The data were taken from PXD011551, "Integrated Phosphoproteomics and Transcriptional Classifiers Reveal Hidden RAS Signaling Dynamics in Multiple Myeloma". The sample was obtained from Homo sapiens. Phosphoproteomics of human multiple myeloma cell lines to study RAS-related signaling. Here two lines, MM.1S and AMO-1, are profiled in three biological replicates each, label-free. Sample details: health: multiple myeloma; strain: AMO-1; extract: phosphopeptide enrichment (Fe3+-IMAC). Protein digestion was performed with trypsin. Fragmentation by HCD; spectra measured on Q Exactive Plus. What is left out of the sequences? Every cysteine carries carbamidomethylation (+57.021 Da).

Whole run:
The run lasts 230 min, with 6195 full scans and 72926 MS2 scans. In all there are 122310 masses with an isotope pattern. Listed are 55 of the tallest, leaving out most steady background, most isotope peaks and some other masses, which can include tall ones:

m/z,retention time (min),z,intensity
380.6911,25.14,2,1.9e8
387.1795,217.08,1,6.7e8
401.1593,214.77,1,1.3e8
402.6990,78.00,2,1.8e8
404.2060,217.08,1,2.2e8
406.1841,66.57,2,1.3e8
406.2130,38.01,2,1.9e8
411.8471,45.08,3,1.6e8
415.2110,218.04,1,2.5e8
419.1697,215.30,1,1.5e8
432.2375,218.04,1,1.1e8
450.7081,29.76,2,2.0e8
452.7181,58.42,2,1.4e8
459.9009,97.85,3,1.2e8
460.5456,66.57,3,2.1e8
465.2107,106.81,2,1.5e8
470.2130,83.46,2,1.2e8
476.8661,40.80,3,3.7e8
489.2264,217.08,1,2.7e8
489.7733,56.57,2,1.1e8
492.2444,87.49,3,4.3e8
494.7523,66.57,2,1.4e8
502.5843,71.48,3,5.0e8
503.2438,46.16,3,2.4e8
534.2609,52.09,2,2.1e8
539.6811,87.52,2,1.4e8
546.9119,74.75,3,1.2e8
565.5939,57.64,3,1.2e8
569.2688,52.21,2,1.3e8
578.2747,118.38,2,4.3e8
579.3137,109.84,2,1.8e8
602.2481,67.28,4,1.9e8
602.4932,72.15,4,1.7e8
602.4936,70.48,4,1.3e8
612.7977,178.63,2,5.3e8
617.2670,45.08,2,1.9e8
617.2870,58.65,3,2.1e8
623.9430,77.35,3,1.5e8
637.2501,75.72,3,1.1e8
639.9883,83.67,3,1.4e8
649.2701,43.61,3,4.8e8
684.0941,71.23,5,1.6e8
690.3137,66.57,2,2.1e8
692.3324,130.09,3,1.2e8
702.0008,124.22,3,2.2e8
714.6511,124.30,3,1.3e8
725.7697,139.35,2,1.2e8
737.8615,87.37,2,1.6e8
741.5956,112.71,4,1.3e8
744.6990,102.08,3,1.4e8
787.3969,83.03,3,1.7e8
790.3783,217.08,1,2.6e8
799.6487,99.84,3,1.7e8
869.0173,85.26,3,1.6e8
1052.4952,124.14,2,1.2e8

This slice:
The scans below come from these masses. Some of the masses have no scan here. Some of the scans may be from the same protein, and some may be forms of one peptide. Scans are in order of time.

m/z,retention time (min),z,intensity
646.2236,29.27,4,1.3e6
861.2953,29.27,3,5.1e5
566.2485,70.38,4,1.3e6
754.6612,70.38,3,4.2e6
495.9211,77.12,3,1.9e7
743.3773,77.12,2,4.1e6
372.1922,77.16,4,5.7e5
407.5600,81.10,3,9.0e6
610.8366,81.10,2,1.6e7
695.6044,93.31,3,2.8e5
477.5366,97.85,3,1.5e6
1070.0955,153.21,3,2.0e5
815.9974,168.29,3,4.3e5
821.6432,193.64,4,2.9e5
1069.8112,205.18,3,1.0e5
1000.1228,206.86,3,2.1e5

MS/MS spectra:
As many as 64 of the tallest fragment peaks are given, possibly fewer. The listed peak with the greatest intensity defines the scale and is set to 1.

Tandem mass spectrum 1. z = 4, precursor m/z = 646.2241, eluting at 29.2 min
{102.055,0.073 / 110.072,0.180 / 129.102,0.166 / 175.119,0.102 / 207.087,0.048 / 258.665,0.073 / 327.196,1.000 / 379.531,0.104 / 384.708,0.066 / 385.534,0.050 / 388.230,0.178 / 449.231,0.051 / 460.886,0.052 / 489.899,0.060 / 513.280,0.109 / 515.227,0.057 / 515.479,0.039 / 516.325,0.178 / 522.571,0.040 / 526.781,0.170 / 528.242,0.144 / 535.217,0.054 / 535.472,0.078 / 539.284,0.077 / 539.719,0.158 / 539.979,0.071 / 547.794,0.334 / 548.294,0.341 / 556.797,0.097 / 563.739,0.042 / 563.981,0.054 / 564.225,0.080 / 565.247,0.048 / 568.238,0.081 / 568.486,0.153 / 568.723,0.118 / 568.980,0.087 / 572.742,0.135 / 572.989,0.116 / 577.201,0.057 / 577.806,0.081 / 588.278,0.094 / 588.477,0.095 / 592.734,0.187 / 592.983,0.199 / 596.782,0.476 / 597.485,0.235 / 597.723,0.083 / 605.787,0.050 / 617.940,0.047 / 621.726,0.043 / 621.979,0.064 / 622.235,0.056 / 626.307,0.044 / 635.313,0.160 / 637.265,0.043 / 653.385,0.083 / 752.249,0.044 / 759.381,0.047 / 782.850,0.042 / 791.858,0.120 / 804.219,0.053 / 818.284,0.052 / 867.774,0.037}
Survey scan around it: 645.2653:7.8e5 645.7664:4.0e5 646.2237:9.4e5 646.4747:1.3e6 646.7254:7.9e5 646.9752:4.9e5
Putative IDs:
  DDS[Phospho]HS[Phospho]AEDS[Phospho]EDEKEDHKNVR (0.90)
Fragment assignments: 175.119 (y1+); 388.230 (y3+); 516.325 (y4+); 258.665 (y4++); 653.385 (y5+); 327.196 (y5++); 384.708 (y6++); 449.231 (y7++); 513.280 (y8++); 577.806 (y9++); 385.534 (y9+++); 635.313 (y10++); 626.307 (y10-H2O++); 791.858 (y13-H3PO4++); 804.219 (b7-H3PO4+); 621.726 (prec-H3PO4++++); 102.055 (imm E); 110.072 (imm H); 621.979 (prec-H3PO4++++ 13C); 622.235 (prec-H3PO4++++ 13C2)

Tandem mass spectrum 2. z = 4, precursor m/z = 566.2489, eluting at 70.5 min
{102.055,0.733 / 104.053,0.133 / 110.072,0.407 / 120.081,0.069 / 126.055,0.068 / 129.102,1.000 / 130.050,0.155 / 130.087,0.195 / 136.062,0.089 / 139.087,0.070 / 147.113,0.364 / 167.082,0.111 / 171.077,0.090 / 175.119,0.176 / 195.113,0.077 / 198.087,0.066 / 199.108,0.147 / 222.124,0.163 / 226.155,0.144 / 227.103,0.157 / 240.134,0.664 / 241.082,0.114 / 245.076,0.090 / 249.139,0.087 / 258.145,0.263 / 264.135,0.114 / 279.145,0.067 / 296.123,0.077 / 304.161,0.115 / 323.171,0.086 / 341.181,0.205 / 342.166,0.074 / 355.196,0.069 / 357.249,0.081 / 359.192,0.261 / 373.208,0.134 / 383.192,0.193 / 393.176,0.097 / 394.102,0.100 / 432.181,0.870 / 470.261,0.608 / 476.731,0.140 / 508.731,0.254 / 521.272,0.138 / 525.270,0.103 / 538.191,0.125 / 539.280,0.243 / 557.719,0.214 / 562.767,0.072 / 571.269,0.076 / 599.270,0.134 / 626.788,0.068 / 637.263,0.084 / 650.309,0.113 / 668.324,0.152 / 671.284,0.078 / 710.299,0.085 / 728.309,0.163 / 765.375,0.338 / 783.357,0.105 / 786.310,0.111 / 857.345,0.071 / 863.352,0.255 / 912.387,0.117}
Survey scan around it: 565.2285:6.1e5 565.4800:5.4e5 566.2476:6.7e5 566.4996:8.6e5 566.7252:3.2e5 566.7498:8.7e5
Putative IDs:
  EKTPSPKEEDEEPES[Phospho]PPEK (0.99)
Fragment assignments: 147.113 (y1+); 373.208 (y3+); 470.261 (y4+); 637.263 (y5+); 863.352 (y7+); 432.181 (y7++); 258.145 (b2+); 359.192 (b3+); 571.269 (b10++); 129.102 (y1-H2O+); 130.087 (y1-NH3+); 355.196 (y3-H2O+); 539.280 (y5-H3PO4+); 668.324 (y6-H3PO4+); 765.375 (y7-H3PO4+); 383.192 (y7-H3PO4++); 240.134 (b2-H2O+); 341.181 (b3-H2O+); 342.166 (b3-NH3+); 525.270 (b5-H2O+); 626.788 (b11-H2O++); 102.055 (a1+); 195.113 (int. PP); 199.108 (int. TP); 226.155 (int. PK); 227.103 (int. EP); 245.076 (int. ED); 394.102 (int. PES[Phospho]); 599.270 (int. PKEED); 728.309 (int. PKEEDE)

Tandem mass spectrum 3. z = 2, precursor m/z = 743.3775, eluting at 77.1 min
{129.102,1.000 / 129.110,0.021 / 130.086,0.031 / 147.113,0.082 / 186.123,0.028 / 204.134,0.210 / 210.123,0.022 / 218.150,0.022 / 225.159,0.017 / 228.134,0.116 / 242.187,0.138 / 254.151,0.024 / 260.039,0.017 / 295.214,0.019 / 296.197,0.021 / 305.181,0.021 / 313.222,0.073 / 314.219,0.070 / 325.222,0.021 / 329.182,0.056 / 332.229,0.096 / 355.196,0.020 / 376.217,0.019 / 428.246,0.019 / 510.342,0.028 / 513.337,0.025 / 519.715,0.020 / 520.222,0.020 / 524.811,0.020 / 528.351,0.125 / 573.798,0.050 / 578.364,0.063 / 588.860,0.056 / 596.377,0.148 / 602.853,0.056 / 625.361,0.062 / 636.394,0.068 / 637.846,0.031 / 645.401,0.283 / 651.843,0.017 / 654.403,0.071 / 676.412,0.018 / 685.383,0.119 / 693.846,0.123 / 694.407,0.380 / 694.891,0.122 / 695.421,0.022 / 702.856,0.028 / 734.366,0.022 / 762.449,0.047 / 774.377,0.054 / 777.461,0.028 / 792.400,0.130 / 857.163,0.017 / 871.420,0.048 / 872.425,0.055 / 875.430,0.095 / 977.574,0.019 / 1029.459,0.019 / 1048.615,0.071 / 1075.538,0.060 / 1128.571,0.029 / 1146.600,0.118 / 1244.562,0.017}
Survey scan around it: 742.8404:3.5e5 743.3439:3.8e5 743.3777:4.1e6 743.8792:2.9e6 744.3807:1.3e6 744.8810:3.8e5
Putative IDs:
  LKATVT[Phospho]PS[Phospho]PVKGK (0.99)
Fragment assignments: 147.113 (y1+); 204.134 (y2+); 332.229 (y3+); 528.351 (y5+); 792.400 (y7+); 1244.562 (y11+); 242.187 (b2+); 313.222 (b3+); 513.337 (b5+); 129.102 (y1-H2O+); 130.086 (y1-NH3+); 186.123 (y2-H2O+); 314.219 (y3-H2O+); 875.430 (y8-H3PO4+); 1146.600 (y11-H3PO4+); 573.798 (y11-H3PO4++); 637.846 (y12-H3PO4++); 225.159 (b2-NH3+); 295.214 (b3-H2O+); 296.197 (b3-NH3+); 596.377 (b6-H3PO4+); 774.377 (b7-NH3+); 519.715 (b9-NH3++); 734.366 (prec-H2O++); 325.222 (int. PVK)

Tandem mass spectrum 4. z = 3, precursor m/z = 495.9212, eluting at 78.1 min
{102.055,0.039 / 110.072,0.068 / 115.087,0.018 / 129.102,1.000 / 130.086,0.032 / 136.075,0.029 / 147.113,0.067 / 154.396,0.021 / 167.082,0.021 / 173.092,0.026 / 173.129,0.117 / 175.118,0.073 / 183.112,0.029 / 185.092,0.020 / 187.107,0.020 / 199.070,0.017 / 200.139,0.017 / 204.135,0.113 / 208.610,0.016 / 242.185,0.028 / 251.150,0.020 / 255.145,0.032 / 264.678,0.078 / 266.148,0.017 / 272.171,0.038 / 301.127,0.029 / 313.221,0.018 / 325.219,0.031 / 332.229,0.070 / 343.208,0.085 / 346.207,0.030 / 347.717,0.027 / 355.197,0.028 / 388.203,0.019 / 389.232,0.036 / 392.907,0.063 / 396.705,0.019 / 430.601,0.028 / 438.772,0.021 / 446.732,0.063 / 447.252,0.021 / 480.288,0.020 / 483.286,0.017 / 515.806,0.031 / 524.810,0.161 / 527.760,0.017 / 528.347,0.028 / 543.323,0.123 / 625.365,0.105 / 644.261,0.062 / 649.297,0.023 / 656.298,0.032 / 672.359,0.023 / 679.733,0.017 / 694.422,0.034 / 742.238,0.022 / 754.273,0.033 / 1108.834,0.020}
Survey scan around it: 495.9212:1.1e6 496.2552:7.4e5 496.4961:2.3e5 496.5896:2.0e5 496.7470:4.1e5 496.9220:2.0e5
The same neutral mass as scan 3, in a different charge state. Shared peaks include scan 3's b2+, b3+, y1+, y2+, y3+ and y5+.
Putative IDs:
  LKATVT[Phospho]PS[Phospho]PVKGK (0.85)
  LKAT[Phospho]VTPS[Phospho]PVKGK (0.10)
The peaks do not settle the modification site.
Fragment assignments, taking the likeliest candidate: 147.113 (y1+); 204.135 (y2+); 332.229 (y3+); 528.347 (y5+); 264.678 (y5++); 396.705 (y7++); 242.185 (b2+); 313.221 (b3+); 129.102 (y1-H2O+); 130.086 (y1-NH3+); 187.107 (y2-NH3+); 694.422 (y7-H3PO4+); 347.717 (y7-H3PO4++)

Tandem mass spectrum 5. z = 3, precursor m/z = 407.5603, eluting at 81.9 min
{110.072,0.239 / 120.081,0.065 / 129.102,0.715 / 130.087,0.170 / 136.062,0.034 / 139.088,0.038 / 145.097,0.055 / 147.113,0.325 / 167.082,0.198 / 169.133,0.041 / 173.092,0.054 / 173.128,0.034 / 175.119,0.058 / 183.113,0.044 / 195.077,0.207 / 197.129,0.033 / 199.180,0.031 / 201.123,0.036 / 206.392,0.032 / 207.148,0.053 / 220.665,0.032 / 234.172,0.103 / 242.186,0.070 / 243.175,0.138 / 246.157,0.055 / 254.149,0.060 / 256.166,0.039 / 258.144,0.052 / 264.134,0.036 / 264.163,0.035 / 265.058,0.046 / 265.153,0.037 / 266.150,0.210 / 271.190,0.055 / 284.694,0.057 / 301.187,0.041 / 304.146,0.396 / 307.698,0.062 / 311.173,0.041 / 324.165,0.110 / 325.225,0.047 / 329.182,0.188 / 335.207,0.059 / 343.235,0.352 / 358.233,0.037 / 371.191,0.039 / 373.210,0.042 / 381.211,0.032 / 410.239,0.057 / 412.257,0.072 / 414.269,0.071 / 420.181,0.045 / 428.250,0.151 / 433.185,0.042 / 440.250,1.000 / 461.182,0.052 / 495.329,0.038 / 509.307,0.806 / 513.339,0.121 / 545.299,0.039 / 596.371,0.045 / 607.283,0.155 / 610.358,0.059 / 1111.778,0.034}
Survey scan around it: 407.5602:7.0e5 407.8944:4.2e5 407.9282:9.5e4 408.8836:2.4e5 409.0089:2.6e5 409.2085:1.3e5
Relative to scan 3, this peptide measures about 265.08 Da lighter. Shared peaks include that scan's b2+, b5+ and y1+.
Putative IDs:
  LKATVTPS[Phospho]PVK (0.99)
Fragment assignments: 147.113 (y1+); 343.235 (y3+); 607.283 (y5+); 304.146 (y5++); 242.186 (b2+); 414.269 (b4+); 513.339 (b5+); 307.698 (b6++); 129.102 (y1-H2O+); 130.087 (y1-NH3+); 325.225 (y3-H2O+); 412.257 (y4-H3PO4+); 509.307 (y5-H3PO4+); 610.358 (y6-H3PO4+); 495.329 (b5-H2O+); 596.371 (b6-H2O+); 301.187 (int. KAT); 373.210 (int. ATVT); 461.182 (int. PS[Phospho]PV)

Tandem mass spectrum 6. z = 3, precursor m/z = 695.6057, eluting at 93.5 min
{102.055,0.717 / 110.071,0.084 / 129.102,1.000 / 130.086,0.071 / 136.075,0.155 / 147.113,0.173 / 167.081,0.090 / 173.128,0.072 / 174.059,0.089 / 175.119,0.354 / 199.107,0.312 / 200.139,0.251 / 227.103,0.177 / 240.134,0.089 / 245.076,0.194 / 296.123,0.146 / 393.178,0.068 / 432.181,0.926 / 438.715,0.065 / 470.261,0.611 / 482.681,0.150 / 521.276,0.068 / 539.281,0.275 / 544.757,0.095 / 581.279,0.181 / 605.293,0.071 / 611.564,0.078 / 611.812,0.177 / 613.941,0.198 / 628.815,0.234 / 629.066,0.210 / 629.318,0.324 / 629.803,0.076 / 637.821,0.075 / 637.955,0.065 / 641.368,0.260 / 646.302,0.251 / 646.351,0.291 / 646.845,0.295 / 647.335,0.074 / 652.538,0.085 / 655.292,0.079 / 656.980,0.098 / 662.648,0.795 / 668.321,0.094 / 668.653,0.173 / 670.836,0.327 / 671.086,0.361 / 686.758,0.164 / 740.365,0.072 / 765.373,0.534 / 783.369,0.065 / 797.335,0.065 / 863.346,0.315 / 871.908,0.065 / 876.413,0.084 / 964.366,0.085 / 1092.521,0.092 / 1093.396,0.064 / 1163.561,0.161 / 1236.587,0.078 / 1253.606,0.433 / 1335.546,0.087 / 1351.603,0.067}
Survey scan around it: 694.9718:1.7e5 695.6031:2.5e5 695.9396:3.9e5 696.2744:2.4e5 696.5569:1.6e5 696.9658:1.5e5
Relative to scan 2, the neutral mass is about 177.17 Da lighter. Recurring here: that scan's y1+, y4+, y7+ and y7++. Shifted by that mass, divided by the ion's charge: scan 2's b10++ to 482.681 (b8++ here).
Putative IDs:
  TPS[Phospho]PKEEDEEPES[Phospho]PPEK (0.98)
Fragment assignments: 147.113 (y1+); 470.261 (y4+); 863.346 (y7+); 432.181 (y7++); 199.107 (b2+); 964.366 (b8+); 482.681 (b8++); 1093.396 (b9+); 129.102 (y1-H2O+); 130.086 (y1-NH3+); 539.281 (y5-H3PO4+); 668.321 (y6-H3PO4+); 765.373 (y7-H3PO4+); 102.055 (imm E)

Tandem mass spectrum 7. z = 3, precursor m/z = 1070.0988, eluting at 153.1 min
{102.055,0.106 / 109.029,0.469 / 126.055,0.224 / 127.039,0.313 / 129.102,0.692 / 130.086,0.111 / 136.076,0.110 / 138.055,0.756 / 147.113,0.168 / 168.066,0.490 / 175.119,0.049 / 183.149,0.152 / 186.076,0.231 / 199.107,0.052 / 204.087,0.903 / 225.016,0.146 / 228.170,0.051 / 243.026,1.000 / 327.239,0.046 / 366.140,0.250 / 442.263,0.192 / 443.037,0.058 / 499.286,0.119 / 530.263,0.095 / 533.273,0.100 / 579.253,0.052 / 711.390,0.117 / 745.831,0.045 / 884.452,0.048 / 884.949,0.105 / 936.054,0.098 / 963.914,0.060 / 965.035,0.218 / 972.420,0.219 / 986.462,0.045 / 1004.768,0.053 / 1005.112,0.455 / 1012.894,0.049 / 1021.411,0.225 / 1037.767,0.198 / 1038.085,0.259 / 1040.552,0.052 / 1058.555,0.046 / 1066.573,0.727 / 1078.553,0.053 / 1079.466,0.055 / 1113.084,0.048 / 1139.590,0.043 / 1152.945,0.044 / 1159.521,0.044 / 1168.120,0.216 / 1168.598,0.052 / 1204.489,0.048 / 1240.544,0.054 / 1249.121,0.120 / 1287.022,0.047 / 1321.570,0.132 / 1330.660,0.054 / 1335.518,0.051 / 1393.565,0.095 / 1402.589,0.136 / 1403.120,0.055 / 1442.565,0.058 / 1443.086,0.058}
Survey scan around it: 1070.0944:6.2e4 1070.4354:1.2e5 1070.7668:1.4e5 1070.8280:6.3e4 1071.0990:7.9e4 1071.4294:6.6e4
Putative IDs:
  KVVDY[Phospho]SQFQESDDADEDYGRDS[Phospho]GPPTK (0.15)
  KVVDYS[Phospho]QFQESDDADEDYGRDS[Phospho]GPPTK (0.10)
  KVVDYSQFQES[Phospho]DDADEDYGRDS[Phospho]GPPTK (0.10)
  KVVDYS[Phospho]QFQESDDADEDY[Phospho]GRDSGPPTK (0.10)
The peaks do not settle the modification site.
Fragment assignments, taking the likeliest candidate: 147.113 (y1+); 499.286 (y5+); 579.253 (y10++); 228.170 (b2+); 327.239 (b3+); 442.263 (b4+); 129.102 (y1-H2O+); 130.086 (y1-NH3+); 530.263 (y10-H3PO4++); 102.055 (imm E); 136.076 (imm Y)

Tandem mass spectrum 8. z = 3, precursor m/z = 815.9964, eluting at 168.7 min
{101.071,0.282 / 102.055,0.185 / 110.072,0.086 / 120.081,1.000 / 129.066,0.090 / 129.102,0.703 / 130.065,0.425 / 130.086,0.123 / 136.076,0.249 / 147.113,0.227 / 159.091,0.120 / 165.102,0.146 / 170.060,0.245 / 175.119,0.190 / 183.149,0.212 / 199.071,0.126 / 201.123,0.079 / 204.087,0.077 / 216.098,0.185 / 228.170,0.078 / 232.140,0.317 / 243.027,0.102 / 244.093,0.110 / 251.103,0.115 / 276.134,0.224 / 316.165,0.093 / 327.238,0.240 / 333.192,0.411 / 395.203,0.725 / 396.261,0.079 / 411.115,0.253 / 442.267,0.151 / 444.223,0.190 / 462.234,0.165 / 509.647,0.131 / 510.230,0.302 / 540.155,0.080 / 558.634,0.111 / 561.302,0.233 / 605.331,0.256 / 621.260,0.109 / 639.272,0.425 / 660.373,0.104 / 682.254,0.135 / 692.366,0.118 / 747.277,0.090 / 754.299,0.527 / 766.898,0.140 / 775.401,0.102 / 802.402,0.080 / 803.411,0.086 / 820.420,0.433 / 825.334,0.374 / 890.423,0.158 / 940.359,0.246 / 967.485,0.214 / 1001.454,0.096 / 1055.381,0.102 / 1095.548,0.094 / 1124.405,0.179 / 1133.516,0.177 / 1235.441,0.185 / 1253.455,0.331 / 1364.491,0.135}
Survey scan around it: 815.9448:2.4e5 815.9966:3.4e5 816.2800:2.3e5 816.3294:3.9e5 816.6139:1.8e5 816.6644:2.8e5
Putative IDs:
  KVVDYSQFQES[Phospho]DDADEDYGR (0.99)
Fragment assignments: 175.119 (y1+); 232.140 (y2+); 395.203 (y3+); 510.230 (y4+); 639.272 (y5+); 754.299 (y6+); 825.334 (y7+); 940.359 (y8+); 1055.381 (y9+); 228.170 (b2+); 327.238 (b3+); 442.267 (b4+); 605.331 (b5+); 692.366 (b6+); 820.420 (b7+); 967.485 (b8+); 1095.548 (b9+); 621.260 (y5-H2O+); 1124.405 (y10-H3PO4+); 1253.455 (y11-H3PO4+); 802.402 (b7-H2O+); 216.098 (int. SQ); 251.103 (int. YS); 276.134 (int. QF); 101.071 (imm Q); 102.055 (imm E); 120.081 (imm F); 136.076 (imm Y)

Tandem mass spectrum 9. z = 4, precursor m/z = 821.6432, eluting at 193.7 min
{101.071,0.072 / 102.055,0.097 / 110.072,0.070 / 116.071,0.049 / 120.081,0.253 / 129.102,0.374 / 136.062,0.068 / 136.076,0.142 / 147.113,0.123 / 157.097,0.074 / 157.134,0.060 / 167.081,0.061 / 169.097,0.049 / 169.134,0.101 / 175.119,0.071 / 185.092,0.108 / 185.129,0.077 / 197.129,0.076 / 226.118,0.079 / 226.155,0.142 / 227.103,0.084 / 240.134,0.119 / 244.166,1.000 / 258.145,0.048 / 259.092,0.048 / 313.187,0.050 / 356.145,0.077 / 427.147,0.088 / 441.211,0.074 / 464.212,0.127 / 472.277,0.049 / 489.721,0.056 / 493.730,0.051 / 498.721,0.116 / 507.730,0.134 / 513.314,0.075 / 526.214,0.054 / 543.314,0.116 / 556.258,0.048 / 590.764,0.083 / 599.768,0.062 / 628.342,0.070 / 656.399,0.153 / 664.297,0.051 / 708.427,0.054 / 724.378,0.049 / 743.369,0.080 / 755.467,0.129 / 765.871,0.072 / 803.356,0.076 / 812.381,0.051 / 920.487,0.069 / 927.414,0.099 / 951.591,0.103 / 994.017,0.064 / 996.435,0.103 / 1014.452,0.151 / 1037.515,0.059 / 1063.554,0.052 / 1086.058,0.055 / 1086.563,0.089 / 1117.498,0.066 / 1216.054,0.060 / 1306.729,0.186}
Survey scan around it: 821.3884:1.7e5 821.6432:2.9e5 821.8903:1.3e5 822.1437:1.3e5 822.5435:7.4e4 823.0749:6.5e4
Putative IDs:
  RKLDDDS[Phospho]DSPSFFEEKPEEPVVLALDPK isolated at M+1 (0.90)
  RKLDDDSDS[Phospho]PSFFEEKPEEPVVLALDPK isolated at M+1 (0.10)
The peaks do not settle the modification site.
Fragment assignments, taking the likeliest candidate: 147.113 (y1+); 244.166 (y2+); 472.277 (y4+); 543.314 (y5+); 656.399 (y6+); 755.467 (y7+); 951.591 (y9+); 1306.729 (y12+); 920.487 (y16++); 994.017 (y17++); 1086.058 (y19++); 724.378 (y19+++); 513.314 (b4+); 628.342 (b5+); 743.369 (b6+); 129.102 (y1-H2O+); 226.155 (y2-H2O+); 927.414 (b8-H3PO4+); 464.212 (b8-H3PO4++); 1014.452 (b9-H3PO4+); 507.730 (b9-H3PO4++); 556.258 (b10-H3PO4++); 599.768 (b11-H3PO4++); 1117.498 (b19-H3PO4++); 157.097 (int. SP-CO); 157.134 (int. LA-CO); 167.081 (int. SP-H2O); 169.134 (int. PV-CO); 185.092 (int. SP); 185.129 (int. LA); 197.129 (int. PV); 227.103 (int. PE); 240.134 (int. EK-H2O); 258.145 (int. EK); 259.092 (int. EE); 356.145 (int. PEE); 102.055 (imm E); 120.081 (imm F); 1086.563 (y19++ 13C)

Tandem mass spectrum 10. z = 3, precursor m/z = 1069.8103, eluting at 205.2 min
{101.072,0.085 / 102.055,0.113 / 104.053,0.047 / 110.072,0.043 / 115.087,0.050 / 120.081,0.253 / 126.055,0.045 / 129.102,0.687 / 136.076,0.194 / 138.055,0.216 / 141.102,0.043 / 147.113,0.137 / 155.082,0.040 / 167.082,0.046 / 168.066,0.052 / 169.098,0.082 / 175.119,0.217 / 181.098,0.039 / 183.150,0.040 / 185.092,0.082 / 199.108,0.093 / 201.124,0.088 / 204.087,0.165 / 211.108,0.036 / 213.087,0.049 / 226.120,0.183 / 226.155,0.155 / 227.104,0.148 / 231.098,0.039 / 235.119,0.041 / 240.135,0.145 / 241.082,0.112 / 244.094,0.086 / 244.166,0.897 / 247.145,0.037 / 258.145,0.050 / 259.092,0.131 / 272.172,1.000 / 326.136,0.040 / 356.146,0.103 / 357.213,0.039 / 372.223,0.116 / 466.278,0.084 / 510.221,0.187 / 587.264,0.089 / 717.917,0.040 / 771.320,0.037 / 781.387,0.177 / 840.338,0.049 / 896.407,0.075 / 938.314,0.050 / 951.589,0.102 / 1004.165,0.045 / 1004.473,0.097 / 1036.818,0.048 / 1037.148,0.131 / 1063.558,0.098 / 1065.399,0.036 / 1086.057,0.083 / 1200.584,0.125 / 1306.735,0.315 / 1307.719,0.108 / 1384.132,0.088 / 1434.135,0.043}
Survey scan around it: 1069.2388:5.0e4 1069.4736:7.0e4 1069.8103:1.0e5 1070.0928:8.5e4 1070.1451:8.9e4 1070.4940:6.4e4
Putative IDs:
  KLDDDS[Phospho]DS[Phospho]PSFFEEKPEEPVVLALDPK isolated at M+1 (0.85)
Fragment assignments: 147.113 (y1+); 244.166 (y2+); 951.589 (y9+); 1306.735 (y12+); 717.917 (y13++); 1086.057 (y19++); 357.213 (b3+); 587.264 (b5+); 129.102 (y1-H2O+); 226.155 (y2-H2O+); 1434.135 (y25-H3PO4++); 771.320 (b7-H3PO4+); 938.314 (b8-H3PO4+); 1036.818 (prec-H3PO4+++); 356.146 (int. PEE); 102.055 (imm E); 120.081 (imm F); 1037.148 (prec-H3PO4+++ 13C)

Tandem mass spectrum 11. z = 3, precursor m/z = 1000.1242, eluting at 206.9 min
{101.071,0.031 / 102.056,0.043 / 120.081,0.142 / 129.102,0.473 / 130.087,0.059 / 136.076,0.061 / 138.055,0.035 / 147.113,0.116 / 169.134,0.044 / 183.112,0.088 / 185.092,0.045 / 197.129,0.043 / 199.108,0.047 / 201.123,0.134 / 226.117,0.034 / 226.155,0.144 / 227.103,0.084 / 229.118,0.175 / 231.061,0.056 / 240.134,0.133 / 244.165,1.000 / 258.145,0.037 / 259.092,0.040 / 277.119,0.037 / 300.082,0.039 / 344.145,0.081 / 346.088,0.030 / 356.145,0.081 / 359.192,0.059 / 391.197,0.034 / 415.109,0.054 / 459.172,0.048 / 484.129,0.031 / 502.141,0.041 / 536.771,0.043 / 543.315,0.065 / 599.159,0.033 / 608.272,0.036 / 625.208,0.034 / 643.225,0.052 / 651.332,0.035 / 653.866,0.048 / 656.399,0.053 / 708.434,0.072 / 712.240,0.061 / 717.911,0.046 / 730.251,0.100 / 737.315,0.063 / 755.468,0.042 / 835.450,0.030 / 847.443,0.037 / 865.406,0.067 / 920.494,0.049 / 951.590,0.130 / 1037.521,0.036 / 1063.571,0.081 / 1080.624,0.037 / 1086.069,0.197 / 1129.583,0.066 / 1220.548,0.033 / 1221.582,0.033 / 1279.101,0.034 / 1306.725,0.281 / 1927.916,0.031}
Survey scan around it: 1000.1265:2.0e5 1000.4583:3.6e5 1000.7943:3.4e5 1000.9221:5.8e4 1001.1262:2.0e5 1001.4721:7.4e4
Putative IDs:
  LDDDS[Phospho]DSPSFFEEKPEEPVVLALDPK (0.85)
  LDDDSDS[Phospho]PSFFEEKPEEPVVLALDPK (0.15)
The peaks do not settle the modification site.
Fragment assignments, taking the likeliest candidate: 147.113 (y1+); 244.165 (y2+); 359.192 (y3+); 543.315 (y5+); 656.399 (y6+); 755.468 (y7+); 951.590 (y9+); 1080.624 (y10+); 1306.725 (y12+); 653.866 (y12++); 717.911 (y13++); 920.494 (y16++); 1086.069 (y19++); 1129.583 (y20++); 229.118 (b2+); 344.145 (b3+); 459.172 (b4+); 129.102 (y1-H2O+); 130.087 (y1-NH3+); 226.155 (y2-H2O+); 643.225 (b6-H3PO4+); 730.251 (b7-H3PO4+); 201.123 (a2+); 169.134 (int. PV-CO); 185.092 (int. SP); 197.129 (int. PV); 199.108 (int. PE-CO); 227.103 (int. PE); 231.061 (int. DD); 240.134 (int. EK-H2O); 258.145 (int. EK); 259.092 (int. EE); 277.119 (int. FE); 346.088 (int. DDD); 356.145 (int. PEE); 608.272 (int. PSFFE); 651.332 (int. PEEPVV); 737.315 (int. PSFFEE); 102.056 (imm E); 120.081 (imm F)

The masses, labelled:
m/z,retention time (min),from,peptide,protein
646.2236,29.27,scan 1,DDS[Phospho]HS[Phospho]AEDS[Phospho]EDEKEDHKNVR,NUCKS1
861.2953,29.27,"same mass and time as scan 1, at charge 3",DDS[Phospho]HS[Phospho]AEDS[Phospho]EDEKEDHKNVR,NUCKS1
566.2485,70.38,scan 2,EKTPSPKEEDEEPES[Phospho]PPEK,NUCKS1
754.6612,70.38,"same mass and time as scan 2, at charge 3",EKTPSPKEEDEEPES[Phospho]PPEK,NUCKS1
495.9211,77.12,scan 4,LKATVT[Phospho]PS[Phospho]PVKGK (site uncertain),NUCKS1
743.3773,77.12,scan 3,LKATVT[Phospho]PS[Phospho]PVKGK,NUCKS1
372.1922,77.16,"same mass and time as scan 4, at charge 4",LKATVT[Phospho]PS[Phospho]PVKGK (site uncertain),NUCKS1
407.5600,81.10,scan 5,LKATVTPS[Phospho]PVK,NUCKS1
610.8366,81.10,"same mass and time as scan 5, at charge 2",LKATVTPS[Phospho]PVK,NUCKS1
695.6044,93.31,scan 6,TPS[Phospho]PKEEDEEPES[Phospho]PPEK,NUCKS1
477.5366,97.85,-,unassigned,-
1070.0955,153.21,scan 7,KVVDY[Phospho]SQFQESDDADEDYGRDS[Phospho]GPPTK (only a guess),"NUCKS1, if the peptide is right"
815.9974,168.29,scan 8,KVVDYSQFQES[Phospho]DDADEDYGR,NUCKS1
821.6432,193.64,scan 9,RKLDDDS[Phospho]DSPSFFEEKPEEPVVLALDPK isolated at M+1 (site uncertain),ADNP
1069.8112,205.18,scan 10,KLDDDS[Phospho]DS[Phospho]PSFFEEKPEEPVVLALDPK isolated at M+1,ADNP
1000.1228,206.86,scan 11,LDDDS[Phospho]DSPSFFEEKPEEPVVLALDPK (site uncertain),ADNP

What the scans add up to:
- Scans 1, 2, 3, 4, 5, 6 and 8: 6 peptides of Nuclear ubiquitous casein and cyclin-dependent kinase substrate 1 (NUCKS1, Q9H1E3). These scans cover residues 9-28, 71-90, 174-186 and 200-218 of its 243 residues. Scan 7 may belong here too.
- Scans 9, 10 and 11: 3 peptides of Activity-dependent neuroprotector homeobox protein (ADNP, Q9H2P0). These scans cover residues 730-757 of its 1102 residues.